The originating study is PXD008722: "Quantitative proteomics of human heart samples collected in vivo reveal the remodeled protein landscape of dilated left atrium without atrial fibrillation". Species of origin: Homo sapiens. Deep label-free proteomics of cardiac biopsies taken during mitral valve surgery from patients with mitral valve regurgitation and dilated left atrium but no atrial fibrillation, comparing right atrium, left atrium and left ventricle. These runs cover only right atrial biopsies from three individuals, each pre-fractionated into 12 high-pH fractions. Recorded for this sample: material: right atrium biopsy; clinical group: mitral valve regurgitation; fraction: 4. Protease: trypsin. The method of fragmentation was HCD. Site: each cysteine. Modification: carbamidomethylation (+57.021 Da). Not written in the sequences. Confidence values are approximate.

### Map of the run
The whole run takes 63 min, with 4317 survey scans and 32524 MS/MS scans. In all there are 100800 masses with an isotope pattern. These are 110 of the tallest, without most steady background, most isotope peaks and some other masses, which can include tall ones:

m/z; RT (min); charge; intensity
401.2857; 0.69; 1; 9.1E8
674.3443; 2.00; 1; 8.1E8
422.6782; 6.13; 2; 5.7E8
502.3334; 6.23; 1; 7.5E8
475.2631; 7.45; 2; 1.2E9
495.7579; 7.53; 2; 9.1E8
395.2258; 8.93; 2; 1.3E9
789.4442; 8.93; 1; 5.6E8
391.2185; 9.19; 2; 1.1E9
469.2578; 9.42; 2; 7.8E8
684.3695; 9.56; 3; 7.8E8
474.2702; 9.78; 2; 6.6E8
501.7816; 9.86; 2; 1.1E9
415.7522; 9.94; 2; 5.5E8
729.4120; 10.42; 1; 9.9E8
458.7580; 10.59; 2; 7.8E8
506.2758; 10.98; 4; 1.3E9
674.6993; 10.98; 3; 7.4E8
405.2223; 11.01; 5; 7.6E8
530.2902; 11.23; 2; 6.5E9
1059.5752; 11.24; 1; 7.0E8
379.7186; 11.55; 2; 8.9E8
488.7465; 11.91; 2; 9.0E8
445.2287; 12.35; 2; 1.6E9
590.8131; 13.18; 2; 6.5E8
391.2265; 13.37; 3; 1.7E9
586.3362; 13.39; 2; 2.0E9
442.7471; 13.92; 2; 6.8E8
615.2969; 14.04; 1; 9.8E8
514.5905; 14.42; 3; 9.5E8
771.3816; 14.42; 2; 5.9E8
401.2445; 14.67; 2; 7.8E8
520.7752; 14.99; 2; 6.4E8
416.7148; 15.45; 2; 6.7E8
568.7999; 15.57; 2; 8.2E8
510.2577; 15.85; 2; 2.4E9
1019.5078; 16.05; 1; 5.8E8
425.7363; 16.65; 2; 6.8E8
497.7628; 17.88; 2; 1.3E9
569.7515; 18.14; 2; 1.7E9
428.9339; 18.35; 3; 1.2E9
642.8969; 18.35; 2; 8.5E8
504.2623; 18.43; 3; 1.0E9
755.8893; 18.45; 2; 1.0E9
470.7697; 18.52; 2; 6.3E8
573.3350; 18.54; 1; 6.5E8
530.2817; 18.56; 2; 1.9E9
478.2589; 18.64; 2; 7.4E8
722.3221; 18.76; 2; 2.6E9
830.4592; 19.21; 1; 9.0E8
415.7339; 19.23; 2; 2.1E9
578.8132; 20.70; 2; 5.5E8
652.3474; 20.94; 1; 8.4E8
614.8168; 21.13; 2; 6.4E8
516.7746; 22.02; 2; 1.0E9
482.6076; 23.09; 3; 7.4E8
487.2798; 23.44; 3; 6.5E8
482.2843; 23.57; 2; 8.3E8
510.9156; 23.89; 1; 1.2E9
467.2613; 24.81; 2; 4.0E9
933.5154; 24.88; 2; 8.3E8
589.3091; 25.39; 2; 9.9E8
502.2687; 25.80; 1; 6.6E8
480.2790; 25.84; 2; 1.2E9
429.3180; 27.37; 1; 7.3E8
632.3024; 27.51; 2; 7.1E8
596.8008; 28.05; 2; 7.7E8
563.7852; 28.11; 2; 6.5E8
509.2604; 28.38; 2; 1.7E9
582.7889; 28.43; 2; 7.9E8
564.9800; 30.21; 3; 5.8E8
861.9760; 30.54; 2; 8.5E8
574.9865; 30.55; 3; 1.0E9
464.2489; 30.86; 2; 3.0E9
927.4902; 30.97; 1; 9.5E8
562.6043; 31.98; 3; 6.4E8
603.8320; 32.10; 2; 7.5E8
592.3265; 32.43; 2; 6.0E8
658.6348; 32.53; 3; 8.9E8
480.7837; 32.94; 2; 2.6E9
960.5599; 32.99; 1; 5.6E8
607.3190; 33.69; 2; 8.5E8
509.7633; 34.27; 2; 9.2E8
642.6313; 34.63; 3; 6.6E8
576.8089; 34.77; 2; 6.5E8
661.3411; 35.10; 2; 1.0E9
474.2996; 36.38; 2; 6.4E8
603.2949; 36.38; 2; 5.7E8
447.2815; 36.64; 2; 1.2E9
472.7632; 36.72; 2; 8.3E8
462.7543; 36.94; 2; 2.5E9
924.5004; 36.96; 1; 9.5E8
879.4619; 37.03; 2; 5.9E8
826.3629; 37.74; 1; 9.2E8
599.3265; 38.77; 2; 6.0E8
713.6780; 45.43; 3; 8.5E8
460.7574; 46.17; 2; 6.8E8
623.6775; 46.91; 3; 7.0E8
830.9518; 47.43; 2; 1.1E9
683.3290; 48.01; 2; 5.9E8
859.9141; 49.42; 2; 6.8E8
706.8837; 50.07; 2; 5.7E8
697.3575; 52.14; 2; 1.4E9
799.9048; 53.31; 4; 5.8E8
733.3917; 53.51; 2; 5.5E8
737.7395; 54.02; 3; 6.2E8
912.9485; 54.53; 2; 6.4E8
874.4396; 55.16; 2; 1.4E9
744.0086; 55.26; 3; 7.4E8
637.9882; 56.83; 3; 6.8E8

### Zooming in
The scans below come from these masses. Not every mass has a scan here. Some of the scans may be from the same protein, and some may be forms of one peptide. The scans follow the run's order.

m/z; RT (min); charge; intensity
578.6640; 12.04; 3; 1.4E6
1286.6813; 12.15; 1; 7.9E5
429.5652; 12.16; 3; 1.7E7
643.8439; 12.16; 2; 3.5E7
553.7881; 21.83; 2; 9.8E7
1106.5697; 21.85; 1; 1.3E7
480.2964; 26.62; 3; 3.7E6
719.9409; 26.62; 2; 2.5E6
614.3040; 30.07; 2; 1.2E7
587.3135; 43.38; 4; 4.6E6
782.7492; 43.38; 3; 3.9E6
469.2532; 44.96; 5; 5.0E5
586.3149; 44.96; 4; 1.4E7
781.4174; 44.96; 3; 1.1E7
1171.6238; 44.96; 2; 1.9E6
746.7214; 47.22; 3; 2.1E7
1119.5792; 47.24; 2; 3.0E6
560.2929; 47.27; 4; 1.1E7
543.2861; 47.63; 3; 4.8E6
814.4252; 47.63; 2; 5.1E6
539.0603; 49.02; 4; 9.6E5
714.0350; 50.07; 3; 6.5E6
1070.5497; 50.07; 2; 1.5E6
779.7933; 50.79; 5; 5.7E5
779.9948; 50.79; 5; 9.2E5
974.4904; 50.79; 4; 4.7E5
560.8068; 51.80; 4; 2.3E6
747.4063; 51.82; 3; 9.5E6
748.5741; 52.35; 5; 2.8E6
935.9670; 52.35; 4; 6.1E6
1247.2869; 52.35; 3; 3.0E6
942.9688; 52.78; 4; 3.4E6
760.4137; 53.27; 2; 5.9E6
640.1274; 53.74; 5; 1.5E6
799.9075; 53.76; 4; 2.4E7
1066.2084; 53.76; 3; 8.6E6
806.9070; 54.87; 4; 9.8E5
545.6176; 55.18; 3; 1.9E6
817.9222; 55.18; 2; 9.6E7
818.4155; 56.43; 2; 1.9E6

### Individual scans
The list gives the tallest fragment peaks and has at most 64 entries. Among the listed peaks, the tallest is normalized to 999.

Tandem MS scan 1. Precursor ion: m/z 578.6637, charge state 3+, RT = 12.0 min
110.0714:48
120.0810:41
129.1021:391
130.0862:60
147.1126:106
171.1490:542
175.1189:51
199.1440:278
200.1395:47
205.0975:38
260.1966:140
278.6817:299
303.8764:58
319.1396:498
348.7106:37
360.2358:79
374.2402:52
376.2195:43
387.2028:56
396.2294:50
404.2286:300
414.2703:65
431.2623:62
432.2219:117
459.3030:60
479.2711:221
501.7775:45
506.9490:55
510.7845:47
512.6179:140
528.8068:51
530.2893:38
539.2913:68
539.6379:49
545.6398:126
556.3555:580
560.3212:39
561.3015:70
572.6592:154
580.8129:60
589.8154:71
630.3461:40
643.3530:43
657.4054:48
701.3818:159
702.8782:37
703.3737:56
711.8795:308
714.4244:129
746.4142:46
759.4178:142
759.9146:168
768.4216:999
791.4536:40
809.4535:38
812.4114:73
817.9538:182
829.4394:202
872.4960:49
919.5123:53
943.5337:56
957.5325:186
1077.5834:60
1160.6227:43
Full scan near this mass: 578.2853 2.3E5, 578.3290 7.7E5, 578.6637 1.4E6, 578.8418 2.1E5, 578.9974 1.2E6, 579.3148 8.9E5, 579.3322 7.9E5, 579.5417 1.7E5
Suggested sequence: VVLHRGEAGTGTPVKGR (very high, 99%)
Marked peaks: y15^2+ (768.4216), y5 (556.3555), a2 (171.1490), y14^2+ (711.8795), y5^2+ (278.6817), b2 (199.1440), y16^2+ (817.9538), y15-NH3^2+ (759.9146), prec-H2O^3+ (572.6592), y15-H2O^2+ (759.4178), y15^3+ (512.6179), y7 (714.4244), y16^3+ (545.6398), y3 (360.2358), b12^2+ (589.8154), b11^2+ (539.2913), b11 (1077.5834), b12-H2O^2+ (580.8129), y4 (459.3030), y14-NH3^2+ (703.3737), y10 (943.5337), b9 (919.5123), y1 (175.1189), b7^2+ (396.2294), y9 (872.4960), y6 (657.4054), imm. H (110.0714), b10^2+ (510.7845), b10-H2O^2+ (501.7775), y13^2+ (643.3530), b12-H2O (1160.6227), b7 (791.4536), b11-H2O^2+ (530.2893), y16-NH3^2+ (809.4535), y14-H2O^2+ (702.8782), y7-H2O^2+ (348.7106)

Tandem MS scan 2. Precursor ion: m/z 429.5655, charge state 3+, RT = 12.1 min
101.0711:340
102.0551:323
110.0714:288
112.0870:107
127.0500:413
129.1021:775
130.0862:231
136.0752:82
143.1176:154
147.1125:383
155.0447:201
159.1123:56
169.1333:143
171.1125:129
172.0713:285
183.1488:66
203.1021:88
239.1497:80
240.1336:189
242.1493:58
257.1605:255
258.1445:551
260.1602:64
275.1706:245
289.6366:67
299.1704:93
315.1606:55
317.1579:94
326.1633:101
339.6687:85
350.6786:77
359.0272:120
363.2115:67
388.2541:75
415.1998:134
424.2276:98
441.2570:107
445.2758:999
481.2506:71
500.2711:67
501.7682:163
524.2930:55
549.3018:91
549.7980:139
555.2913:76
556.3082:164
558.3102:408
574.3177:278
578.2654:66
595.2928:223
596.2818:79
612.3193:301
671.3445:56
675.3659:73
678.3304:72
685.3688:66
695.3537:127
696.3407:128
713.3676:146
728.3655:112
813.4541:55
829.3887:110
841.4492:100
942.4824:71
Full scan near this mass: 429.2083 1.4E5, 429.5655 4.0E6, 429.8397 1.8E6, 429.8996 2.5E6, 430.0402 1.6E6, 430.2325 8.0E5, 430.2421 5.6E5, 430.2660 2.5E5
Suggested sequence: GNLRGNTEGLQK (very high, 99%)
Marked peaks: y4 (445.2758), y1-H2O (129.1021), y2-NH3 (258.1445), y10^2+ (558.3102), y1 (147.1125), imm. Q (101.0711), imm. E (102.0551), b6 (612.3193), b2 (172.0713), y5 (574.3177), a3 (257.1605), y2 (275.1706), y1-NH3 (130.0862), b6-NH3 (595.2928), b2-NH3 (155.0447), y5-H2O (556.3082), y9^2+ (501.7682), int GL-CO (143.1176), b7 (713.3676), y10-NH3^2+ (549.7980), int GL (171.1125), b7-NH3 (696.3407), b7-H2O (695.3537), b4 (441.2570), imm. R-NH3 (112.0870), b4-NH3 (424.2276), int GLQ (299.1704), y10-H2O^2+ (549.3018), y3 (388.2541), y6 (675.3659), b5-NH3 (481.2506), a7 (685.3688), int LQ (242.1493)

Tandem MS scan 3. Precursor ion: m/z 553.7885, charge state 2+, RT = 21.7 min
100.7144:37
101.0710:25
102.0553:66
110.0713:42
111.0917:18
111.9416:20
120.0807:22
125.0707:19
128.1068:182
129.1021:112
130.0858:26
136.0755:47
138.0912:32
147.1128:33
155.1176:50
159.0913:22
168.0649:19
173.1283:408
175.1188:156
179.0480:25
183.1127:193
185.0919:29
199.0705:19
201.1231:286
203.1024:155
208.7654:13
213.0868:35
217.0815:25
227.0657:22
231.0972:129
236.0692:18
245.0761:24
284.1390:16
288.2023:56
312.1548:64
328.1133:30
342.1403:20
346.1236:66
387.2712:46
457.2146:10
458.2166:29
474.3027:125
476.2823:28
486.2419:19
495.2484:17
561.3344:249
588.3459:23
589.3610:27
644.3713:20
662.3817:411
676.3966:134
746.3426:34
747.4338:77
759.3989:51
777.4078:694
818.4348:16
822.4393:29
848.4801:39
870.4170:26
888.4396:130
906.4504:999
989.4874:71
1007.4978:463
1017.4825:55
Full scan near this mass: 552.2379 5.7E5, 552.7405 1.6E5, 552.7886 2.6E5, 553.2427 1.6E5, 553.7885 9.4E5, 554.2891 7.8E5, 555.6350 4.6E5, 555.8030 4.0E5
Suggested sequence: VTEDTSSVLR (very high, 99%)
Marked peaks: y8 (906.4504), y7 (777.4078), y9 (1007.4978), y6 (662.3817), a2 (173.1283), b2 (201.1231), y5 (561.3344), b2-H2O (183.1127), y1 (175.1188), int TE-CO (203.1024), y8-H2O (888.4396), int TE (231.0972), y4 (474.3027), y9-H2O (989.4874), imm. E (102.0553), int TED (346.1236), b3-H2O (312.1548), y2 (288.2023), y7-H2O (759.3989), y3 (387.2712), int TE-H2O (213.0868), int TED-H2O (328.1133), int DT (217.0815), int ED (245.0761), int ED-H2O (227.0657), y6-H2O (644.3713), int DT-H2O (199.0705), y9-H2O^2+ (495.2484)

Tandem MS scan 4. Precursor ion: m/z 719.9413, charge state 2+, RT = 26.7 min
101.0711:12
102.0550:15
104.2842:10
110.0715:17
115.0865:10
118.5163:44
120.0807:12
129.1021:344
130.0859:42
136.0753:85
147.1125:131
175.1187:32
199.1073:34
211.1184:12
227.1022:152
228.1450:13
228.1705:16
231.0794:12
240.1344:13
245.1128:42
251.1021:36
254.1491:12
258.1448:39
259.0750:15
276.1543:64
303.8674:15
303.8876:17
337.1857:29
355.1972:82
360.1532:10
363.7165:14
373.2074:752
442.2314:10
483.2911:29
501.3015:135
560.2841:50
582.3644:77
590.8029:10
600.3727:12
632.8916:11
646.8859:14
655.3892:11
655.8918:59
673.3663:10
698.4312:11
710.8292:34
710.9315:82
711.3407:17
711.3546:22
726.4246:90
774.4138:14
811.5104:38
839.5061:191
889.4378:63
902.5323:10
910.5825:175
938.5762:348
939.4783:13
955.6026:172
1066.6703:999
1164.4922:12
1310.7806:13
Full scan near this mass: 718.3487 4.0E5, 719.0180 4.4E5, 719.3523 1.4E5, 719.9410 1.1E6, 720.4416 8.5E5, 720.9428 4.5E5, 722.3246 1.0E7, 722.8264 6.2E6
Suggested sequence: ARLSNLALVKPEK (very high, 99%)
Marked peaks: b10 (1066.6703), y3 (373.2074), b9 (938.5762), y1-H2O (129.1021), b8 (839.5061), a9 (910.5825), int PE (227.1022), y4 (501.3015), y1 (147.1125), b7 (726.4246), y3-H2O (355.1972), prec-H2O^2+ (710.9315), b11^2+ (582.3644), y2 (276.1543), y1-NH3 (130.0859), y2-H2O (258.1448), a8 (811.5104), int PE-CO (199.1073), y4-H2O (483.2911), int VK (228.1705), imm. E (102.0550), b7^2+ (363.7165), b12^2+ (646.8859), b2 (228.1450), b2-NH3 (211.1184), y5 (600.3727), b6 (655.3892), a7 (698.4312)

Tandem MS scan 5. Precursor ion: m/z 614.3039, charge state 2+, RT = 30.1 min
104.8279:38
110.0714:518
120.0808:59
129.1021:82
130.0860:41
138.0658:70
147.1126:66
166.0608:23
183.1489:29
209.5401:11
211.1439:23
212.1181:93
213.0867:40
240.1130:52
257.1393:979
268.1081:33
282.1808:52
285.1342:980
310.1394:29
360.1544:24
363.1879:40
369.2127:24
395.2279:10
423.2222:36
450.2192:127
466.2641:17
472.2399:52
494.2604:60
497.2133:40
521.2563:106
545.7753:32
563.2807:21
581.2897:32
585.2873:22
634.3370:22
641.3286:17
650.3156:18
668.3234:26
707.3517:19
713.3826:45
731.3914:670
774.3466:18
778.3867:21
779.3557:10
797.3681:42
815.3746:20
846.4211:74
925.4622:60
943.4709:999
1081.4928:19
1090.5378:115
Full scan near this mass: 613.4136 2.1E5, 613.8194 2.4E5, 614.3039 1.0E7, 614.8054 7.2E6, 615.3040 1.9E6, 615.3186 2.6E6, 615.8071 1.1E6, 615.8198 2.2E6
Suggested sequence: HFPDPLASSEK (very high, 99%)
Marked peaks: y9 (943.4709), b2 (285.1342), a2 (257.1393), y7 (731.3914), imm. H (110.0714), y4 (450.2192), y10 (1090.5378), y5 (521.2563), y1-H2O (129.1021), y8 (846.4211), y1 (147.1126), int PDPLA (494.2604), y9-H2O (925.4622), imm. F (120.0808), int PLA (282.1808), y9^2+ (472.2399), y7-H2O (713.3826), y1-NH3 (130.0860), int PD (213.0867), y3 (363.1879), b4 (497.2133), int PDPL (423.2222), y10^2+ (545.7753), int PDPLAS (581.2897), int PDP (310.1394), int PL-CO (183.1489), int FPD (360.1544), int PLAS (369.2127), int PL (211.1439), y6 (634.3370), int PLASSE (585.2873), b7 (778.3867), b10 (1081.4928), b6 (707.3517)

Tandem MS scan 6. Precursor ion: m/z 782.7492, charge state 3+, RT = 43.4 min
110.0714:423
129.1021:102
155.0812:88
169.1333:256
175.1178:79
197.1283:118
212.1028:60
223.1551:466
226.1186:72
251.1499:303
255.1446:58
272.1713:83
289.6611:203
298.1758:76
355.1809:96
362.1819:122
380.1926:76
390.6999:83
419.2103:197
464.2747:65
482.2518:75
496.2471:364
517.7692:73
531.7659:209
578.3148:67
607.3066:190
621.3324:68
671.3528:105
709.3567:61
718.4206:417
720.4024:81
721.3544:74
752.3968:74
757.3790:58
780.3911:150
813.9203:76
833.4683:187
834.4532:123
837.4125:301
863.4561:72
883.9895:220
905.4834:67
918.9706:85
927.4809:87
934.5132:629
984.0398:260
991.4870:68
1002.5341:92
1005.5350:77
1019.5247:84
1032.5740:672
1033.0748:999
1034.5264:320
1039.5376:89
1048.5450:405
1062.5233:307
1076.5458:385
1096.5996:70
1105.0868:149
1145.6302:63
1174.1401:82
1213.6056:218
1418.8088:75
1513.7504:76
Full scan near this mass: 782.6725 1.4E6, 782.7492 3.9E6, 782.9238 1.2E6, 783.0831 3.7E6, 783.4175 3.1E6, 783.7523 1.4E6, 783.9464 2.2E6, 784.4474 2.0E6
Suggested sequence: HIEIQVLGDKHGNALW[+3.9949]LNER (high, 85%) or other (very low, 15%)
Marked peaks: a2 (223.1551), imm. H (110.0714), y18^2+ (1048.5450), y9 (1076.5458), b2 (251.1499), y10 (1213.6056), y10^2+ (607.3066), y19^2+ (1105.0868), y6 (834.4532), b3-H2O (362.1819), y11^2+ (671.3528), y18-H2O^2+ (1039.5376), y16^2+ (927.4809), y16-NH3^2+ (918.9706), y8 (1019.5247), b6 (720.4024), y1 (175.1178), b9 (1005.5350), b3 (380.1926), y13 (1513.7504), y14^2+ (813.9203), y15^2+ (863.4561), b5 (621.3324), y7 (905.4834), y13^2+ (757.3790)

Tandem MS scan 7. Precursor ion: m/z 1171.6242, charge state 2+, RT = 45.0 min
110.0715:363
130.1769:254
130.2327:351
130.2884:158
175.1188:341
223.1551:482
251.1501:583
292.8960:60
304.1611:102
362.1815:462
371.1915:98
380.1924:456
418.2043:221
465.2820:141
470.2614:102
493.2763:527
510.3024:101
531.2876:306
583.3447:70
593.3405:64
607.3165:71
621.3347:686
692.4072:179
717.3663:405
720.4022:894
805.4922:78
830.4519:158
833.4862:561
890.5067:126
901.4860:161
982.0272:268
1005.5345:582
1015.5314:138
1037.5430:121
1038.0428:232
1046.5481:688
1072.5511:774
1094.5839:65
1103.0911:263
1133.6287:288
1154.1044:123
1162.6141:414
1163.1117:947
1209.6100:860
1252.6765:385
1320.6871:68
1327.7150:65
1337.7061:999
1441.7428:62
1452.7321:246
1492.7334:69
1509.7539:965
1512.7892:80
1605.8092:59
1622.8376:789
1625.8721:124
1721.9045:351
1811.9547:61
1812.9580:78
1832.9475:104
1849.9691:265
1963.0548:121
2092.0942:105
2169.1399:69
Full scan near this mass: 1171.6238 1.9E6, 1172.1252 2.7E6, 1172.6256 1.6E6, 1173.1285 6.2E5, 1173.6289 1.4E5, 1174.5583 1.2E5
Against scan 6, the neutral mass is about 3.99 Da lighter. The peaks in common include that scan's b2, b3, b5, b6, b9 and y1. Shifted by that mass: that scan's y6 to 830.4519, y7 to 901.4860, y8 to 1015.5314, y9 to 1072.5511, y10 to 1209.6100.
Suggested sequence: HIEIQVLGDKHGNALWLNER (very high, 99%)
Marked peaks: y11 (1337.7061), y13 (1509.7539), prec-NH3^2+ (1163.1117), b6 (720.4022), y10 (1209.6100), y14 (1622.8376), y9 (1072.5511), y18^2+ (1046.5481), b5 (621.3347), b2 (251.1501), b9 (1005.5345), b7 (833.4862), b4 (493.2763), a2 (223.1551), b3-H2O (362.1815), b3 (380.1924), prec-H2O^2+ (1162.6141), y5 (717.3663), b11-H2O (1252.6765), imm. H (110.0715), y15 (1721.9045), y1 (175.1188), y4 (531.2876), b10 (1133.6287), y17^2+ (982.0272), y16 (1849.9691), y19^2+ (1103.0911), y12 (1452.7321), y18-NH3^2+ (1038.0428), y3 (418.2043), a6 (692.4072), y7 (901.4860), y6 (830.4519), a4 (465.2820), y8 (1015.5314), b8 (890.5067), b15 (1625.8721), y18-H2O^2+ (1037.5430), y17 (1963.0548), y18 (2092.0942), y16-NH3 (1832.9475), int EIQV (470.2614), y2 (304.1611), int EIQ (371.1915), b14 (1512.7892), a7 (805.4922), b16 isotope (1812.9580), y13-NH3 (1492.7334), y11-NH3 (1320.6871), y19-NH3^2+ (1094.5839), b12 (1327.7150), a5 (593.3405), b13 (1441.7428), b16 (1811.9547), y14-NH3 (1605.8092)

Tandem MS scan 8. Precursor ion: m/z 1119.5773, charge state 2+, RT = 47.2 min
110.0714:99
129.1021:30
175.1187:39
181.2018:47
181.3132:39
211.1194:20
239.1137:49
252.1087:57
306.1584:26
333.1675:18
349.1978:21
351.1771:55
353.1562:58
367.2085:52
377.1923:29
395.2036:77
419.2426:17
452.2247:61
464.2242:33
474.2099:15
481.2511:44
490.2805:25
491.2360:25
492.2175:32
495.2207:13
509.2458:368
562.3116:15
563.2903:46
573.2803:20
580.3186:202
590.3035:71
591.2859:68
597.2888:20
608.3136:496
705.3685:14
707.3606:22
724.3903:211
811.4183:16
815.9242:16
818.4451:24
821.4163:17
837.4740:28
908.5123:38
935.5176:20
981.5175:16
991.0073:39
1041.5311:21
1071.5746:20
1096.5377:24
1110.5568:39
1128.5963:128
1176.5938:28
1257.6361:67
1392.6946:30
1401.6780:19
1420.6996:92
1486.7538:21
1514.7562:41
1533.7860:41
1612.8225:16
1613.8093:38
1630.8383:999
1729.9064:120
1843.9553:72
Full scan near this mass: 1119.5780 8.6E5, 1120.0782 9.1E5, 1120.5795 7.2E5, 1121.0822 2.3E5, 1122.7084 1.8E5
Suggested sequence: GVTHNVPIYEGYALPHAIMR (very high, 99%)
Marked peaks: y14 (1630.8383), b6 (608.3136), b5 (509.2458), y6 (724.3903), a6 (580.3186), y10 (1128.5963), y15 (1729.9064), imm. H (110.0714), y12 (1420.6996), b4 (395.2036), y16 (1843.9553), b6-H2O (590.3035), b6-NH3 (591.2859), y11 (1257.6361), int VTHN (452.2247), int THN (353.1562), int HN (252.1087), int HNV (351.1771), a4 (367.2085), int TH (239.1137), a5 (481.2511), y13 (1533.7860), b14 (1514.7562), b10 (1110.5568), y1 (175.1187), y17^2+ (991.0073), y8 (908.5123), y14-NH3 (1613.8093), b5-NH3 (492.2175), a2 (129.1021), b4-H2O (377.1923), y7 (837.4740), y2 (306.1584), b5-H2O (491.2360), y4 (490.2805), b8 (818.4451), y6-NH3 (707.3606), y18^2+ (1041.5311), int TH-CO (211.1194), y9 (1071.5746), b13 (1401.6780), y3 (419.2426), b9 (981.5175), y14-H2O (1612.8225), y14^2+ (815.9242), b7 (705.3685)

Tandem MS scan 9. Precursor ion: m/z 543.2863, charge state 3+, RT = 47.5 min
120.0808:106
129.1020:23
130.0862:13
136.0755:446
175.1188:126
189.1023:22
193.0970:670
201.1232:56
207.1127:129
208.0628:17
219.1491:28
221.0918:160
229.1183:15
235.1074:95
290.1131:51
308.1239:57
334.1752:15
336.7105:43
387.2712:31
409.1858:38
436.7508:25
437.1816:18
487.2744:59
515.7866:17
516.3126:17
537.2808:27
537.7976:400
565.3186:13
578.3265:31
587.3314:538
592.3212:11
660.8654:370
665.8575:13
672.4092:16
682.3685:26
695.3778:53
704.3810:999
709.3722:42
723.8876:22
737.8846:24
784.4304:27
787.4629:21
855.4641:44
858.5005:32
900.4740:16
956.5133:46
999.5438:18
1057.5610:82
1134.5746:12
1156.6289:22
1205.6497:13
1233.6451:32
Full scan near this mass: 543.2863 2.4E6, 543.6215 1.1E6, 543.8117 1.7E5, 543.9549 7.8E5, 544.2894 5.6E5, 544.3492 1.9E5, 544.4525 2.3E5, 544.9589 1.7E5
Suggested sequence: GYSFVTTAEREIVR (very high, 99%)
Marked peaks: y12^2+ (704.3810), a2 (193.0970), y10^2+ (587.3314), imm. Y (136.0755), y9^2+ (537.7976), y11^2+ (660.8654), b2 (221.0918), int SF-CO (207.1127), y1 (175.1188), imm. F (120.0808), int SF (235.1074), y9-NH3 (1057.5610), y8^2+ (487.2744), b3 (308.1239), int VT (201.1232), y12-H2O^2+ (695.3778), b3-H2O (290.1131), y8-NH3 (956.5133), y7-NH3 (855.4641), y5^2+ (336.7105), y3 (387.2712), y10-H2O^2+ (578.3265), y6-NH3 (784.4304), prec-H2O^3+ (537.2808), y7^2+ (436.7508), y10-NH3 (1156.6289), b4-H2O (437.1816), y4 (516.3126), y5 (672.4092), int SFV (334.1752)

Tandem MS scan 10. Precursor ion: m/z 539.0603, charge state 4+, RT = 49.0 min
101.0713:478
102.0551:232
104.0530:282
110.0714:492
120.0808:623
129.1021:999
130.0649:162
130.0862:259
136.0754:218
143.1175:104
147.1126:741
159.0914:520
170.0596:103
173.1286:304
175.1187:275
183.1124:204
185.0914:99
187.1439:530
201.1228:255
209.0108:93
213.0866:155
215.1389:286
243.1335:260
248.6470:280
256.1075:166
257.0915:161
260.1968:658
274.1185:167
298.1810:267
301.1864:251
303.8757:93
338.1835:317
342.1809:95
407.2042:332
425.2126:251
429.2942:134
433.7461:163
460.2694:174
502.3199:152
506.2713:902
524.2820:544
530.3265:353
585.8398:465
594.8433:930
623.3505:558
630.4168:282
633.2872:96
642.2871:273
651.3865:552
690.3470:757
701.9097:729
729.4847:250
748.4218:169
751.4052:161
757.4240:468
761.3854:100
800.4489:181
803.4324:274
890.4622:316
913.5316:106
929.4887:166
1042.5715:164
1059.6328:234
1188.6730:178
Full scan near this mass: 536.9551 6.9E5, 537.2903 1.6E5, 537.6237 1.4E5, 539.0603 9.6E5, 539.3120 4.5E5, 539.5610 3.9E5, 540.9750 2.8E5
Suggested sequence: SLHSVVQTLESDKVKLELK (very high, 99%)
Marked peaks: y1-H2O (129.1021), y10^2+ (594.8433), b5-H2O (506.2713), y1 (147.1126), y12^2+ (701.9097), y2 (260.1968), b6 (623.3505), y11^2+ (651.3865), b5 (524.2820), int TL-CO (187.1439), imm. H (110.0714), imm. Q (101.0713), y13-NH3^2+ (757.4240), y10-H2O^2+ (585.8398), y9^2+ (530.3265), b4-H2O (407.2042), b3 (338.1835), a2 (173.1286), int TL (215.1389), y5 (630.4168), int LE (243.1335), y1-NH3 (130.0862), b2 (201.1228), b4 (425.2126), y6 (729.4847), y9 (1059.6328), imm. E (102.0551), b2-H2O (183.1124), y10 (1188.6730), b7 (751.4052), y4 (502.3199), y7^2+ (429.2942)

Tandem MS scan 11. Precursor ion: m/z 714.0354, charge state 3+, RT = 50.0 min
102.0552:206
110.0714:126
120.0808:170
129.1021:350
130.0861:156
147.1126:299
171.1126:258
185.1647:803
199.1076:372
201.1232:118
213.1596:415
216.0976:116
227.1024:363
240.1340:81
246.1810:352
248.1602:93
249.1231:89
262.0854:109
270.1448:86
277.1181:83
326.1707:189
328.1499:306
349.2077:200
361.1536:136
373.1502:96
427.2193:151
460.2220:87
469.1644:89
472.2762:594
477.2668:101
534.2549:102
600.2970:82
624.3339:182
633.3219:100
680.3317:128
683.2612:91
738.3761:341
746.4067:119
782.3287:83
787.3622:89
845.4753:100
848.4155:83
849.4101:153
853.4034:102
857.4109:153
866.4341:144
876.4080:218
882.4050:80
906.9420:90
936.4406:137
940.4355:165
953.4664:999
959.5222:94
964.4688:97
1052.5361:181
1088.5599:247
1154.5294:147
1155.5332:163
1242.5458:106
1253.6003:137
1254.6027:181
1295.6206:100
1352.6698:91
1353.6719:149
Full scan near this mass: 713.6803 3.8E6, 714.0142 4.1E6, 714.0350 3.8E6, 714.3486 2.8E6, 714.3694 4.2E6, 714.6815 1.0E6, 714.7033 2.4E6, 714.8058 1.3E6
Suggested sequence: VLFEKEVNEVSQNFQTTK (very high, 99%)
Marked peaks: y8 (953.4664), a2 (185.1647), b2 (213.1596), y1-H2O (129.1021), y6 (738.3761), y1 (147.1126), b9 (1088.5599), imm. E (102.0552), y3 (349.2077), y5 (624.3339), y9 (1052.5361), imm. F (120.0808), y1-NH3 (130.0861), y7-NH3 (849.4101), y7 (866.4341), y8-NH3 (936.4406), b6 (746.4067), int SQ (216.0976), int FEKE (534.2549), y4 (477.2668), b7 (845.4753), y11 (1295.6206), y16^2+ (964.4688), b8 (959.5222), y2 (248.1602), int FE-CO (249.1231), int FE (277.1181)
Apparently also in the isolation window: TPEVTCVVVDVSHEDPEVK (3+), giving b2 (199.1076), y2 (246.1810), b3 (328.1499), b4 (427.2193), y4 (472.2762), b7 (787.3622), y7 (853.4034), y8 (940.4355), y10 (1154.5294), y11 (1253.6003), y12 (1352.6698)

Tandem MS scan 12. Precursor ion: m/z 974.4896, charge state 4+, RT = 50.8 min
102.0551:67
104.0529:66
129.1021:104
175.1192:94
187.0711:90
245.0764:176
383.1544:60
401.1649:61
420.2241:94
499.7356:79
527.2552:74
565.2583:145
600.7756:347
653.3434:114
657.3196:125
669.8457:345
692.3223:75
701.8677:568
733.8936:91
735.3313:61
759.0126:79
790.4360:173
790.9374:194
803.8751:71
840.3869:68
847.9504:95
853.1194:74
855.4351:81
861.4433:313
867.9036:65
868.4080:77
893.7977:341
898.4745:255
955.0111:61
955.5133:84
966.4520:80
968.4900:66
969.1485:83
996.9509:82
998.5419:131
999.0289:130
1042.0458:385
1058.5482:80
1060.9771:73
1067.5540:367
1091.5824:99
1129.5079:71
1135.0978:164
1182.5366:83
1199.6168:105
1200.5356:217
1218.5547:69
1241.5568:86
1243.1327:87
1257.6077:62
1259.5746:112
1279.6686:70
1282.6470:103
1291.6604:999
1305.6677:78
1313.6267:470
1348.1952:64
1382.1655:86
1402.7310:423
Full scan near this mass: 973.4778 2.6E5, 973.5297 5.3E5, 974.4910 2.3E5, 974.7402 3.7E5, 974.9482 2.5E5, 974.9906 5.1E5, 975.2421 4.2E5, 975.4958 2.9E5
Suggested sequence: KHNLFEDNMALPSESVSSLTDLKPPTGSNQASPARR (high, 90%)
Marked peaks: y25^2+ (1291.6604), b11 (1313.6267), y20^2+ (1042.0458), b10^2+ (600.7756), y13^2+ (669.8457), y25^3+ (861.4433), y17^2+ (898.4745), b10 (1200.5356), y15^2+ isotope (790.9374), int ED (245.0764), y15^2+ (790.4360), y22^2+ (1135.0978), b9^2+ (565.2583), b11^2+ (657.3196), y23^2+ (1199.6168), y25-H2O^2+ (1282.6470), y21^2+ (1091.5824), y16^2+ (847.9504), y1 (175.1192), y14^2+ (733.8936), y24^2+ (1243.1327), y18^2+ isotope (955.5133), b10-H2O (1182.5366), b8^2+ (499.7356), b9 (1129.5079), imm. E (102.0551), imm. M (104.0529), y26^2+ (1348.1952), int PSES (401.1649), y18^2+ (955.0111)

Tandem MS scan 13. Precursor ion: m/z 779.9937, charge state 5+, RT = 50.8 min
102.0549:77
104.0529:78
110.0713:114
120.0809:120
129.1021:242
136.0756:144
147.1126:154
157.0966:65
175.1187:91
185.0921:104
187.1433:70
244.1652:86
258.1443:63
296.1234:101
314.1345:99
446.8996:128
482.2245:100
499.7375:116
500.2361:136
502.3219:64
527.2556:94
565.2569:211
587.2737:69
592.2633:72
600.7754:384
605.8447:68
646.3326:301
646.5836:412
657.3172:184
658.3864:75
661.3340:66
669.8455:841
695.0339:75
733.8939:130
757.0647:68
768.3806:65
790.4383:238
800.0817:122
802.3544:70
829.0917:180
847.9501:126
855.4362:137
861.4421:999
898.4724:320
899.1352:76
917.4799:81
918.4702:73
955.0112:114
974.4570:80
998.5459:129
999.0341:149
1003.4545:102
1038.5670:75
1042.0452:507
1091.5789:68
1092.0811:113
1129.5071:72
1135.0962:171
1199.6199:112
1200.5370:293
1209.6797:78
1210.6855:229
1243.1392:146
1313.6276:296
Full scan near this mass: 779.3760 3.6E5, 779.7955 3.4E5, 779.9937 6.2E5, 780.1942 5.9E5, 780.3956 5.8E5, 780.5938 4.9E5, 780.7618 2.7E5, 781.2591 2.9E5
Suggested sequence: KHNLFEDNMALPSESVSSLTDLKPPTGSNQASPARR via the M+1 peak (high, 90%)
Marked peaks: y25^3+ (861.4421), y13^2+ (669.8455), y20^2+ (1042.0452), b10^2+ (600.7754), y17^2+ (898.4724), b11 (1313.6276), b10 (1200.5370), y15^2+ (790.4383), b9^2+ (565.2569), b11^2+ (657.3172), y24^3+ (829.0917), y22^2+ (1135.0962), y24^2+ (1243.1392), int PSESV (500.2361), y14^2+ (733.8939), y13^3+ (446.8996), y16^2+ (847.9501), y23^3+ (800.0817), imm. F (120.0809), b8^2+ (499.7375), imm. H (110.0713), y18^2+ (955.0112), y21^2+ isotope (1092.0811), y23^2+ (1199.6199), int PS (185.0921), int PSE-H2O (296.1234), int PSE (314.1345), y1 (175.1187), imm. M (104.0529), imm. E (102.0549), y26^3+ (899.1352), y20^3+ (695.0339), b9 (1129.5071), b10-NH3^2+ (592.2633), y22^3+ (757.0647), y21^2+ (1091.5789), y13-NH3^2+ (661.3340), int PS-CO (157.0966)

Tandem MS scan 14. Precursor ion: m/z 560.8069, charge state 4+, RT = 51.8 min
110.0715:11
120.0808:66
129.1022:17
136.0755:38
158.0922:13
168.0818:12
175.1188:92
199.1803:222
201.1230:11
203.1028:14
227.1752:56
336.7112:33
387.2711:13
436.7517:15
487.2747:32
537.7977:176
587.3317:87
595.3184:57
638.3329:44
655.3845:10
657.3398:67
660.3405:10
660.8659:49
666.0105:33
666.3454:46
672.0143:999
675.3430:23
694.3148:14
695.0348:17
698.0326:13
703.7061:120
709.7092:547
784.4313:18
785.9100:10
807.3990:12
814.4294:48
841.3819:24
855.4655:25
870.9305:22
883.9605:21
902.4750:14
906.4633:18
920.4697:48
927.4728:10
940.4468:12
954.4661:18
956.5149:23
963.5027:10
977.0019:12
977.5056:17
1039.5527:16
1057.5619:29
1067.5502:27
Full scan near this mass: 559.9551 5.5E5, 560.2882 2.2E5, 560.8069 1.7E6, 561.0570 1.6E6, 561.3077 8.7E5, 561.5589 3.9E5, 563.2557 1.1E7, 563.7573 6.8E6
Relative to scan 9, the neutral mass is about 612.36 Da heavier. The peaks in common include scan 9's y1, y3, y5^2+, y7^2+, y8^2+, y9^2+, y10^2+ and y11^2+.
Suggested sequence: ILTERGYSFVTTAEREIVR (very high, 99%)
Marked peaks: y17^3+ (672.0143), y18^3+ (709.7092), a2 (199.1803), y9^2+ (537.7977), y1 (175.1188), y10^2+ (587.3317), imm. F (120.0808), y15^3+ (595.3184), b2 (227.1752), y11^2+ (660.8659), y14^2+ (814.4294), y16^3+ (638.3329), imm. Y (136.0755), y5^2+ (336.7112), y8^2+ (487.2747), y9-NH3 (1057.5619), b9 (1067.5502), y7-NH3 (855.4655), y8-NH3 (956.5149), y15-NH3^2+ (883.9605), y6-NH3 (784.4313), a9 (1039.5527), y7^2+ (436.7517), int TT (203.1028), b8-H2O (902.4750), y3 (387.2711), y1-NH3 (158.0922), int VT (201.1230), b16^2+ (927.4728), y5-NH3 (655.3845), y13^2+ (785.9100)

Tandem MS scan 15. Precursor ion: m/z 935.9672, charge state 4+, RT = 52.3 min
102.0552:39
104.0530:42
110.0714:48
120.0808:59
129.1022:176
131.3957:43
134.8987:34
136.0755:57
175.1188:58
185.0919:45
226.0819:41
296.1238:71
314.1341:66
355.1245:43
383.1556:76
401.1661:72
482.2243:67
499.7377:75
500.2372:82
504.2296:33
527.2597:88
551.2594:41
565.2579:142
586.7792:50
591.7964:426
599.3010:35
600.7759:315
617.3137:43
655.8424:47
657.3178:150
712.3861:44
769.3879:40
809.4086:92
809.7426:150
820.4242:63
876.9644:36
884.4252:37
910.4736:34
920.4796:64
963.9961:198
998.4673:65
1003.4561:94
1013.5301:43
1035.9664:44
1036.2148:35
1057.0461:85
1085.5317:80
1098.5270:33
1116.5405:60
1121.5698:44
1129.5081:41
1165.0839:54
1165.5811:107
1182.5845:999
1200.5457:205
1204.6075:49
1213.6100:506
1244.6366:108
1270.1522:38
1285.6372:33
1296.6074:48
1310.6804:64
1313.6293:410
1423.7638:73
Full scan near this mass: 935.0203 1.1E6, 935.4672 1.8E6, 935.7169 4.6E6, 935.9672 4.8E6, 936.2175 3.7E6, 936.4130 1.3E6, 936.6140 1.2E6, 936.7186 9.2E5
Suggested sequence: KHNLFEDNMALPSESVSSLTDLKPPTGSNQASPAR via the M+2 peak (very high, 99%)
Marked peaks: y12 (1182.5845), y24^2+ (1213.6100), y12^2+ (591.7964), b11 (1313.6293), b10^2+ (600.7759), b10 (1200.5457), y19^2+ (963.9961), y24^3+ isotope (809.7426), b11^2+ (657.3178), b9^2+ (565.2579), y23^2+ isotope (1165.5811), y24^3+ (809.4086), y21^2+ (1057.0461), int PSESV (500.2372), y11 (1085.5317), b8^2+ (499.7377), y14 (1423.7638), int PSES (401.1661), int PSE-H2O (296.1238), int PSE (314.1341), b8 (998.4673), y13 (1310.6804), y18^2+ (920.4796), y16^2+ (820.4242), imm. F (120.0808), y1 (175.1188), y23^2+ (1165.0839), y24-H2O^2+ (1204.6075), imm. H (110.0714), b11-NH3 (1296.6074), y13^2+ (655.8424), int PS (185.0919), y14^2+ (712.3861), y22^2+ (1121.5698), y20^2+ (1013.5301), imm. M (104.0530), b9 (1129.5081), imm. E (102.0552), y25^2+ (1270.1522), b7 (884.4252), y17^2+ (876.9644), a11 (1285.6372)

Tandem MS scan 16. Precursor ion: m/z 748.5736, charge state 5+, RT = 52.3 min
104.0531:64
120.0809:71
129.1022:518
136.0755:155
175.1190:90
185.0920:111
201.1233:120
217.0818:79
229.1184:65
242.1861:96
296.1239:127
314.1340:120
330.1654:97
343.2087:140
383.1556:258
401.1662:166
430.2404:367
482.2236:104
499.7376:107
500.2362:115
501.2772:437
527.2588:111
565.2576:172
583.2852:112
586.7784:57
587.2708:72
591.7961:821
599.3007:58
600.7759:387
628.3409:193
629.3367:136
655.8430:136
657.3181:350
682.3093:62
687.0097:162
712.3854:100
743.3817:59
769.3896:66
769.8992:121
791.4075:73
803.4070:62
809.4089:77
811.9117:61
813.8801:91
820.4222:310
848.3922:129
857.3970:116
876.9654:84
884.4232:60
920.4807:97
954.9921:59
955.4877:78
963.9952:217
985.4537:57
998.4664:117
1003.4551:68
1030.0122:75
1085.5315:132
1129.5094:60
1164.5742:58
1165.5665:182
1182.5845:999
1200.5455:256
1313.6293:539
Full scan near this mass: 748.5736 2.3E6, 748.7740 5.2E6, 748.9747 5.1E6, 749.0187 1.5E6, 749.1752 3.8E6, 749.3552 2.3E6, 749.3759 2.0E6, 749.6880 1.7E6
Against scan 12, the neutral mass is about 156.10 Da lighter. Recurring here: that scan's b8^2+, b9, b9^2+, b10, b10^2+, b11, b11^2+ and y1. Moved by the same mass, divided by the ion's charge: scan 12's y13^2+ to 591.7961 (y12^2+ here), y14^2+ to 655.8430 (y13^2+ here), y15^2+ to 712.3854 (y14^2+ here), y16^2+ to 769.8992 (y15^2+ here), y17^2+ to 820.4222 (y16^2+ here).
Suggested sequence: KHNLFEDNMALPSESVSSLTDLKPPTGSNQASPAR (very high, 99%)
Marked peaks: y12 (1182.5845), y12^2+ (591.7961), b11 (1313.6293), y5 (501.2772), b10^2+ (600.7759), y4 (430.2404), b11^2+ (657.3181), y16^2+ (820.4222), b10 (1200.5455), y19^2+ (963.9952), y12-NH3 (1165.5665), b9^2+ (565.2576), int PSES (401.1662), y3 (343.2087), y13^2+ (655.8430), y6 (629.3367), y11 (1085.5315), b15-H2O^2+ (848.3922), int PSE-H2O (296.1239), y15^2+ (769.8992), int PSE (314.1340), int SL (201.1233), b8 (998.4664), b15^2+ (857.3970), int PSESV (500.2362), y12-NH3^2+ (583.2852), int PS (185.0920), b8^2+ (499.7376), y14^2+ (712.3854), int LTD (330.1654), y18^2+ (920.4807), int LK (242.1861), b14^2+ (813.8801), y1 (175.1190), y17^2+ (876.9654), int SE (217.0818), y19-NH3^2+ (955.4877), y24^3+ (809.4089), int PSESVS (587.2708), imm. F (120.0809), int DL (229.1184), imm. M (104.0531), y16-NH3^2+ (811.9117), b7 (884.4232), b9 (1129.5094), y7 (743.3817), y19-H2O^2+ (954.9921), y12-H2O (1164.5742), b18-NH3^2+ (985.4537)

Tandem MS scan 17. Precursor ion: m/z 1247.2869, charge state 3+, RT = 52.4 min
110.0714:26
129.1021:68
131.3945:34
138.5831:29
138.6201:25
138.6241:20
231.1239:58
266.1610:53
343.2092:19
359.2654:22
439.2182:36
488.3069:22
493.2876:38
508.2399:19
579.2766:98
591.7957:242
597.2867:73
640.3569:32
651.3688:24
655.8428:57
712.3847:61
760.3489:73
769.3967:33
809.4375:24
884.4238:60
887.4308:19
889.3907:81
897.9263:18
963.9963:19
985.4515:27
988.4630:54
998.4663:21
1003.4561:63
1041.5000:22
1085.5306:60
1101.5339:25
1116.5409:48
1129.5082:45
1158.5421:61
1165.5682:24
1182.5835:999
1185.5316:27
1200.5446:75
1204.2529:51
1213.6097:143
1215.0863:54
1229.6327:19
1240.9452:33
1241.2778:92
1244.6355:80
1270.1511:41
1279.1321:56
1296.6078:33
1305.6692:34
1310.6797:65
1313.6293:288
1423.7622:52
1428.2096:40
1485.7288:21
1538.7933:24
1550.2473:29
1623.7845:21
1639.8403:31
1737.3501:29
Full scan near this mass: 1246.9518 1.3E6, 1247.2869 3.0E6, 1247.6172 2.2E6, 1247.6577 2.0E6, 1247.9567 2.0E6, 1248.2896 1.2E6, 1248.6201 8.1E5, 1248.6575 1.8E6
Suggested sequence: KHNLFEDNMALPSESVSSLTDLKPPTGSNQASPAR via the M+1 peak (very high, 99%)
Marked peaks: y12 (1182.5835), b11 (1313.6293), y12^2+ (591.7957), y24^2+ (1213.6097), prec-NH3^3+ (1241.2778), b10 (1200.5446), y13 (1310.6797), y14^2+ (712.3847), b21^2+ (1158.5421), y11 (1085.5306), b7 (884.4238), y13^2+ (655.8428), b23^2+ (1279.1321), b22^2+ (1215.0863), b2 (266.1610), y14 (1423.7622), y34^3+ (1204.2529), b9 (1129.5082), y25^2+ (1270.1511), y28^2+ (1428.2096), b4 (493.2876), y26^2+ (1305.6692), b11-NH3 (1296.6078), prec-H2O^3+ (1240.9452), b6 (769.3967), b5 (640.3569), y16 (1639.8403), y30^2+ (1550.2473), y33^2+ (1737.3501), b18-NH3^2+ (985.4515), imm. H (110.0714), y15 (1538.7933), y12-NH3 (1165.5682), b19-H2O^2+ (1041.5000), y29^2+ (1485.7288), b8 (998.4663), y31^2+ (1623.7845), y9 (887.4308), y3 (343.2092), y19^2+ (963.9963), b16-H2O^2+ (897.9263)

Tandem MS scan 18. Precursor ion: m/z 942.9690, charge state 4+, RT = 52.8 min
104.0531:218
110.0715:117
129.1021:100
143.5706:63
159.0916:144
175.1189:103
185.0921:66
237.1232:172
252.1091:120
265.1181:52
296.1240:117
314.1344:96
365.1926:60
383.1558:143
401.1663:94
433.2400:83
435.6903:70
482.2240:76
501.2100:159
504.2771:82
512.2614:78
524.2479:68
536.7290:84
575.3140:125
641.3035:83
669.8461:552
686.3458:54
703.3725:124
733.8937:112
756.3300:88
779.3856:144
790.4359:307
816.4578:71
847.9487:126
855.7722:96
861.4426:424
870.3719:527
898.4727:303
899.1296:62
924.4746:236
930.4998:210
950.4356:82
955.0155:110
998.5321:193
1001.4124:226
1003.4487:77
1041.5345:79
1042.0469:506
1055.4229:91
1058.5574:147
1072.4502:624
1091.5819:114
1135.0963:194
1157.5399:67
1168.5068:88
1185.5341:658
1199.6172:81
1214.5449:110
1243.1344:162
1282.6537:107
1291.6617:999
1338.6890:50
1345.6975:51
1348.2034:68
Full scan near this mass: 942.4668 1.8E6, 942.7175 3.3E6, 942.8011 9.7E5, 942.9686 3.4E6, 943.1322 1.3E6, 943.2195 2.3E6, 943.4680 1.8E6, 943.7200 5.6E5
Suggested sequence: HNLFEDNMALPSESVSSLTDLKPPTGSNQASPARR via the M+2 peak (very high, 99%)
Marked peaks: y25^2+ (1291.6617), b10 (1185.5341), b9 (1072.4502), y13^2+ (669.8461), b7 (870.3719), y20^2+ (1042.0469), y25^3+ (861.4426), y15^2+ (790.4359), y17^2+ (898.4727), b8 (1001.4124), imm. M (104.0531), y22^2+ (1135.0963), y19^2+ (998.5321), y24^2+ (1243.1344), b8^2+ (501.2100), y16^2+ (847.9487), b2 (252.1091), imm. H (110.0715), int PSE-H2O (296.1240), y21^2+ (1091.5819), y14^2+ (733.8937), y18^2+ (955.0155), y25-H2O^2+ (1282.6537), y1 (175.1189), int PSE (314.1344), int PSES (401.1663), b9-NH3 (1055.4229), b6 (756.3300), b10-NH3 (1168.5068), b9^2+ (536.7290), b5 (641.3035), y23^2+ (1199.6172), b4 (512.2614), b7^2+ (435.6903), y26^2+ (1348.2034), a10 (1157.5399), int PS (185.0921), y26^3+ (899.1296), b3 (365.1926), y13 (1338.6890)

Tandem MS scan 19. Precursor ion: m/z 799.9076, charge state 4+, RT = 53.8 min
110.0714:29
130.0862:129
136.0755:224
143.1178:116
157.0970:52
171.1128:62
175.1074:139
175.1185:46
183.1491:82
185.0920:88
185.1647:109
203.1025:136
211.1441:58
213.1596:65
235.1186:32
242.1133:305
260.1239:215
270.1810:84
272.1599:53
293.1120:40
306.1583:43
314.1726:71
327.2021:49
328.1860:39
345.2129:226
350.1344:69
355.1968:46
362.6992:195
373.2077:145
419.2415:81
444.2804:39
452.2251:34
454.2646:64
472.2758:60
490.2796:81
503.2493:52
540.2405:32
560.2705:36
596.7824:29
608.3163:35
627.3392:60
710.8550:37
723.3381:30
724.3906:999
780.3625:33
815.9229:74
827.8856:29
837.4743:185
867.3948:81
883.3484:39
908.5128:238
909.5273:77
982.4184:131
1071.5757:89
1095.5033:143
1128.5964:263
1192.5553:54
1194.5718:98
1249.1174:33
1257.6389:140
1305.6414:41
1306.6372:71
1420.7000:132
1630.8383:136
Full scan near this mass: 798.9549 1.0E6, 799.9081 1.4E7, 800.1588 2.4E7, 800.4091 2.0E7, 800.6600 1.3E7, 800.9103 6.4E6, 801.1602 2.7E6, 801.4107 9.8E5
Compared with scan 8, this peptide measures about 958.46 Da heavier. Shared peaks include scan 8's y7, y8, y9, y10, y11, y12, y14 and y14^2+.
Suggested sequence: TTGIVLDSGDGVTHNVPIYEGYALPHAIMR (very high, 99%)
Marked peaks: y6 (724.3906), b3-H2O (242.1133), y10 (1128.5964), y8 (908.5128), a4 (345.2129), imm. Y (136.0755), b3 (260.1239), y6^2+ (362.6992), y7 (837.4743), b4 (373.2077), y11 (1257.6389), a2 (175.1074), y14 (1630.8383), b2 (203.1025), y12 (1420.7000), int GI-CO (143.1178), int IV-CO (185.1647), y9 (1071.5757), b2-H2O (185.0920), int GIV (270.1810), int PI-CO (183.1491), y3 (419.2415), y4 (490.2796), y14^2+ (815.9229), y5^2+ (314.1726), y24^2+ (1306.6372), int YEG (350.1344), int IV (213.1596), b5-H2O (454.2646), int GI (171.1128), y5 (627.3392), b5 (472.2758), int PI (211.1441), int TGI (272.1599), int PIYE (503.2493), int GV (157.0970), b4-H2O (355.1968), y1 (175.1185), y2 (306.1583), int YE (293.1120), a5 (444.2804), int VLD (328.1860), y12^2+ (710.8550), int PIYEG (560.2705), int VTHN (452.2251), y23^2+ (1249.1174), int PH (235.1186), int PIYEGY (723.3381), imm. H (110.0714)

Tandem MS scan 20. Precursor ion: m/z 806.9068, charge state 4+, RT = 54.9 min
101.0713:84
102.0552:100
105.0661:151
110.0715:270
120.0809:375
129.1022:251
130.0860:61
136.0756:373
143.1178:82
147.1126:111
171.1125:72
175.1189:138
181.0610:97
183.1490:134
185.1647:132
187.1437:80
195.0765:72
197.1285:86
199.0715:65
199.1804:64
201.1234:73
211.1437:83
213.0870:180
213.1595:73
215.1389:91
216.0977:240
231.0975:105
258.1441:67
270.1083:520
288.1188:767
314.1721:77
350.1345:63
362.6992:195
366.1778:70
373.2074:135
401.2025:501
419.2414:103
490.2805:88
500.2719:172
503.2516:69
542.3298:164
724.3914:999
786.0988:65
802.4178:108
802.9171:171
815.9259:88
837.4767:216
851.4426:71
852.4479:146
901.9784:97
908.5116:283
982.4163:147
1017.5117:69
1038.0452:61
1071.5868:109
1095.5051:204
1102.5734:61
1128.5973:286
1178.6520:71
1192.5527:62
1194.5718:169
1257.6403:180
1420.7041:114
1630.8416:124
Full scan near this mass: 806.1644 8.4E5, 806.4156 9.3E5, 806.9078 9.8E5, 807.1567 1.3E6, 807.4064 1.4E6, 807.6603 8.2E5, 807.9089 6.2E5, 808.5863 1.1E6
Against scan 19, the neutral mass is about 28.00 Da heavier. Recurring here: that scan's y6^2+, y7, y8, y10, y11, y12, y14 and y14^2+. Moved by the same mass: scan 19's b2 to 231.0975, b3 to 288.1188, b4 to 401.2025, b5 to 500.2719.
Suggested sequence: [+27.9949]-TTGIVLDSGDGVTHNVPIYEGYALPHAIMR (moderate, 80%) or other (very low, 20%)
Marked peaks: y6 (724.3914), b3 (288.1188), b3-H2O (270.1083), b4 (401.2025), imm. Y (136.0756), y10 (1128.5973), y8 (908.5116), imm. H (110.0715), y7 (837.4767), y6^2+ (362.6992), b2-H2O (213.0870), y11 (1257.6403), b5 (500.2719), b23^2+ (1194.5718), y1 (175.1189), a4 (373.2074), int PI-CO (183.1490), int IV-CO (185.1647), y14 (1630.8416), y12 (1420.7041), b2 (231.0975), y3 (419.2414), a1 (102.0552), y4 (490.2805), y14^2+ (815.9259), int VP (197.1285), int PI (211.1437), int GI-CO (143.1178), y5^2+ (314.1721), int IV (213.1595), int VT (201.1234), int GI (171.1125), int PIYE (503.2516), b29^3+ (1017.5117), int GVT (258.1441), int YEG (350.1345)

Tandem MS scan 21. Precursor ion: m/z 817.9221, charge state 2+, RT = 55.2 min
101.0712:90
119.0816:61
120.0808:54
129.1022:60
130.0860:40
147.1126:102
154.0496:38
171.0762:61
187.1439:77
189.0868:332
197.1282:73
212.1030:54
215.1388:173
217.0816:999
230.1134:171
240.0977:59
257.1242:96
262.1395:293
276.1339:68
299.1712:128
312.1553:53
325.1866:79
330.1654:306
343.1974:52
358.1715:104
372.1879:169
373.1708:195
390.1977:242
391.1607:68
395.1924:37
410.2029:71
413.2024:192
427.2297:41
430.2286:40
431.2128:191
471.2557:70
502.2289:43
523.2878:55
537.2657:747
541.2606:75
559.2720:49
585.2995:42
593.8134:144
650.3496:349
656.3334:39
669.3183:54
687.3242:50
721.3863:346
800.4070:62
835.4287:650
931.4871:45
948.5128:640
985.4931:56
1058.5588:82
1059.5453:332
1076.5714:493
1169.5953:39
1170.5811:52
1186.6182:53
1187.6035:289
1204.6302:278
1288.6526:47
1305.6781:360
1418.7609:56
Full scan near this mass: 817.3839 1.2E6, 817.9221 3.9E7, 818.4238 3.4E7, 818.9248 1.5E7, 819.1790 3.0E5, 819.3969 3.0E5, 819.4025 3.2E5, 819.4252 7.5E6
Suggested sequence: SELTQQLNALFQDK (very high, 99%)
Marked peaks: b2 (217.0816), y4 (537.2657), y7 (835.4287), y8 (948.5128), y9 (1076.5714), y11 (1305.6781), y5 (650.3496), y6 (721.3863), a2 (189.0868), y9-NH3 (1059.5453), b3 (330.1654), y2 (262.1395), y10-NH3 (1187.6035), y10 (1204.6302), y3 (390.1977), y3-NH3 (373.1708), b4-H2O (413.2024), b4 (431.2128), int LT (215.1388), int TQ (230.1134), y3-H2O (372.1879), y10-H2O^2+ (593.8134), int LNA (299.1712), int TQQ (358.1715), y1 (147.1126), int QQ (257.1242), imm. Q (101.0712), y9-H2O (1058.5588), int LTQ-H2O (325.1866), int LT-CO (187.1439), b5-H2O (541.2606), int LT-H2O (197.1282), int LTQQ (471.2557), int FQ (276.1339), int FQD (391.1607), b7 (800.4070), y1-H2O (129.1022), y12 (1418.7609), b9 (985.4931), b6-H2O (669.3183), imm. F (120.0808), int TQ-H2O (212.1030), b3-H2O (312.1553), y10-H2O (1186.6182), int LTQ (343.1974), b6 (687.3242), b5 (559.2720), y11-NH3 (1288.6526), y8-NH3 (931.4871), int QLNA (427.2297), y1-NH3 (130.0860)

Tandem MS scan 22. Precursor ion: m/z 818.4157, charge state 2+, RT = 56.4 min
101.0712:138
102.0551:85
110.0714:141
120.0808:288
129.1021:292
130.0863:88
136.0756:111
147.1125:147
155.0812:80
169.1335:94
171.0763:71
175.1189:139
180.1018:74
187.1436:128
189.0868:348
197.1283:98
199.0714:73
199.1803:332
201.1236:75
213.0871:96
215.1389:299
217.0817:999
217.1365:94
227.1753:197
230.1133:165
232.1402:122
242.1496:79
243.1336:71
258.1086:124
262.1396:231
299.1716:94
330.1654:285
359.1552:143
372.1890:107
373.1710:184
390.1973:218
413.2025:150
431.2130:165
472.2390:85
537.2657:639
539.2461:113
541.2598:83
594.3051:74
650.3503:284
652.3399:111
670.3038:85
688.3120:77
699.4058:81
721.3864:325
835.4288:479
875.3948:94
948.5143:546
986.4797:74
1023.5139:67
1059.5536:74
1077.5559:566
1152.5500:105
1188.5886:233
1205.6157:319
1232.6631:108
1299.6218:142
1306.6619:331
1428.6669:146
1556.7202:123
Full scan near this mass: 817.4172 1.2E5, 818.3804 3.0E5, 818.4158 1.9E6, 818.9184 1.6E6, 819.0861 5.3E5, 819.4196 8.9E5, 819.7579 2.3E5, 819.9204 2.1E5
Against scan 21, the neutral mass is about 0.99 Da heavier. Recurring here: that scan's y1, y2, y3, y4, y5, y6, y7 and y8. Moved by the same mass: that scan's b6 to 688.3120, b9 to 986.4797, y9 to 1077.5559, y10 to 1205.6157, y11 to 1306.6619.
Suggested sequence: SELTQQ[+0.9840]LNALFQDK (very high, 99%)
Marked peaks: b2 (217.0817), y4 (537.2657), y9 (1077.5559), y8 (948.5143), y7 (835.4288), a2 (189.0868), y11 (1306.6619), y6 (721.3864), y10 (1205.6157), int LT (215.1389), y1-H2O (129.1021), imm. F (120.0808), b3 (330.1654), y5 (650.3503), y10-NH3 (1188.5886), y2 (262.1396), y3 (390.1973), y3-NH3 (373.1710), b4 (431.2130), int TQ (230.1133), b4-H2O (413.2025), y1 (147.1125), int TQQ[+0.9840] (359.1552), imm. Q (101.0712), int LT-CO (187.1436), int QQ[+0.9840] (258.1086), y3-H2O (372.1890), int LT-H2O (197.1283), int LNA (299.1716), y1-NH3 (130.0863), int ELTQ (472.2390), b6-H2O (670.3038), imm. E (102.0551), b5-H2O (541.2598), b6 (688.3120), y10-H2O^2+ (594.3051), b9 (986.4797), y9-H2O (1059.5536), b2-H2O (199.0714), int EL (243.1336)

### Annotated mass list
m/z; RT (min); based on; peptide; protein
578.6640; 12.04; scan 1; VVLHRGEAGTGTPVKGR; OPLAH
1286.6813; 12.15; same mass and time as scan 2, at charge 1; GNLRGNTEGLQK; APOA4
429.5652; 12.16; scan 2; GNLRGNTEGLQK; APOA4
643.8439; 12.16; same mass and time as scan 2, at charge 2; GNLRGNTEGLQK; APOA4
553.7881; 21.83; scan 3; VTEDTSSVLR; PCCA
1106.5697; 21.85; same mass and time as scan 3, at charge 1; VTEDTSSVLR; PCCA
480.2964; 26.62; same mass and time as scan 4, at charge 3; ARLSNLALVKPEK; PDCD5
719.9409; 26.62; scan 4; ARLSNLALVKPEK; PDCD5
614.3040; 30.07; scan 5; HFPDPLASSEK; NIBAN1
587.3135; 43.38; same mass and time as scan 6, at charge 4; HIEIQVLGDKHGNALW[+3.9949]LNER; PCCA
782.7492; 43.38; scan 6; HIEIQVLGDKHGNALW[+3.9949]LNER; PCCA
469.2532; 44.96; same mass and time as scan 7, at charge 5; HIEIQVLGDKHGNALWLNER; PCCA
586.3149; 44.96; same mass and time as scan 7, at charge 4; HIEIQVLGDKHGNALWLNER; PCCA
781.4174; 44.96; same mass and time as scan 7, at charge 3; HIEIQVLGDKHGNALWLNER; PCCA
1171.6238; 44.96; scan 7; HIEIQVLGDKHGNALWLNER; PCCA
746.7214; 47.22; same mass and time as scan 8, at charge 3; GVTHNVPIYEGYALPHAIMR; ACTC1 (or a close relative)
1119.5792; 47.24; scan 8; GVTHNVPIYEGYALPHAIMR; ACTC1 (or a close relative)
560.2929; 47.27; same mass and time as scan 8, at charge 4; GVTHNVPIYEGYALPHAIMR; ACTC1 (or a close relative)
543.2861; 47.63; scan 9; GYSFVTTAEREIVR; ACTC1 (or a close relative)
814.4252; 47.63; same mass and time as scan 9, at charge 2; GYSFVTTAEREIVR; ACTC1 (or a close relative)
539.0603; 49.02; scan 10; SLHSVVQTLESDKVKLELK; CLIP1
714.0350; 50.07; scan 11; VLFEKEVNEVSQNFQTTK; NIBAN1
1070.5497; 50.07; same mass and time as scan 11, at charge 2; VLFEKEVNEVSQNFQTTK; NIBAN1
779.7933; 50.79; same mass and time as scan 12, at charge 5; KHNLFEDNMALPSESVSSLTDLKPPTGSNQASPARR; NIBAN1
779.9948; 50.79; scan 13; KHNLFEDNMALPSESVSSLTDLKPPTGSNQASPARR via the M+1 peak; NIBAN1
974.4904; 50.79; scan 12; KHNLFEDNMALPSESVSSLTDLKPPTGSNQASPARR; NIBAN1
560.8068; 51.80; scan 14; ILTERGYSFVTTAEREIVR; ACTC1 (or a close relative)
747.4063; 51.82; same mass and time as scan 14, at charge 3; ILTERGYSFVTTAEREIVR; ACTC1 (or a close relative)
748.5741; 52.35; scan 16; KHNLFEDNMALPSESVSSLTDLKPPTGSNQASPAR; NIBAN1
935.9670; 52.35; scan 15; KHNLFEDNMALPSESVSSLTDLKPPTGSNQASPAR via the M+2 peak; NIBAN1
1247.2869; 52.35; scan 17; KHNLFEDNMALPSESVSSLTDLKPPTGSNQASPAR via the M+1 peak; NIBAN1
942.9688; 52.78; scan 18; HNLFEDNMALPSESVSSLTDLKPPTGSNQASPARR via the M+2 peak; NIBAN1
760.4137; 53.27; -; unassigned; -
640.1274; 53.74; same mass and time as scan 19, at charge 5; TTGIVLDSGDGVTHNVPIYEGYALPHAIMR; ACTC1 (or a close relative)
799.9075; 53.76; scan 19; TTGIVLDSGDGVTHNVPIYEGYALPHAIMR; ACTC1 (or a close relative)
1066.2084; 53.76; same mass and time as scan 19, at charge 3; TTGIVLDSGDGVTHNVPIYEGYALPHAIMR; ACTC1 (or a close relative)
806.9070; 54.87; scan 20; [+27.9949]-TTGIVLDSGDGVTHNVPIYEGYALPHAIMR (uncertain); ACTC1 (or a close relative), if the peptide is right
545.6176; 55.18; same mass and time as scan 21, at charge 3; SELTQQLNALFQDK; APOA4
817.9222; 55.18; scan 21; SELTQQLNALFQDK; APOA4
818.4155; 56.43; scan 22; SELTQQ[+0.9840]LNALFQDK; APOA4

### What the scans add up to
- Scans 2, 21 and 22: 2 peptides of Apolipoprotein A-IV (APOA4, P06727). These scans cover residues 52-65 and 276-287 of its 396 residues.
- Scans 3, 6 and 7: 2 peptides of Propionyl-CoA carboxylase alpha chain, mitochondrial (PCCA, P05165). These scans cover residues 269-288 and 654-663 of its 728 residues.
- Scans 5, 11, 12, 13, 15, 16, 17 and 18: 5 peptides of Protein Niban 1 (NIBAN1, Q9BZQ8). These scans cover residues 139-149, 367-384 and 565-600 of its 928 residues.
- Scans 8, 9, 14 and 19: 4 peptides of Actin, alpha cardiac muscle 1 (ACTC1, P68032). These scans cover residues 150-179 and 194-212 of its 377 residues. Each could also come from a close relative. Scan 20 may belong here too.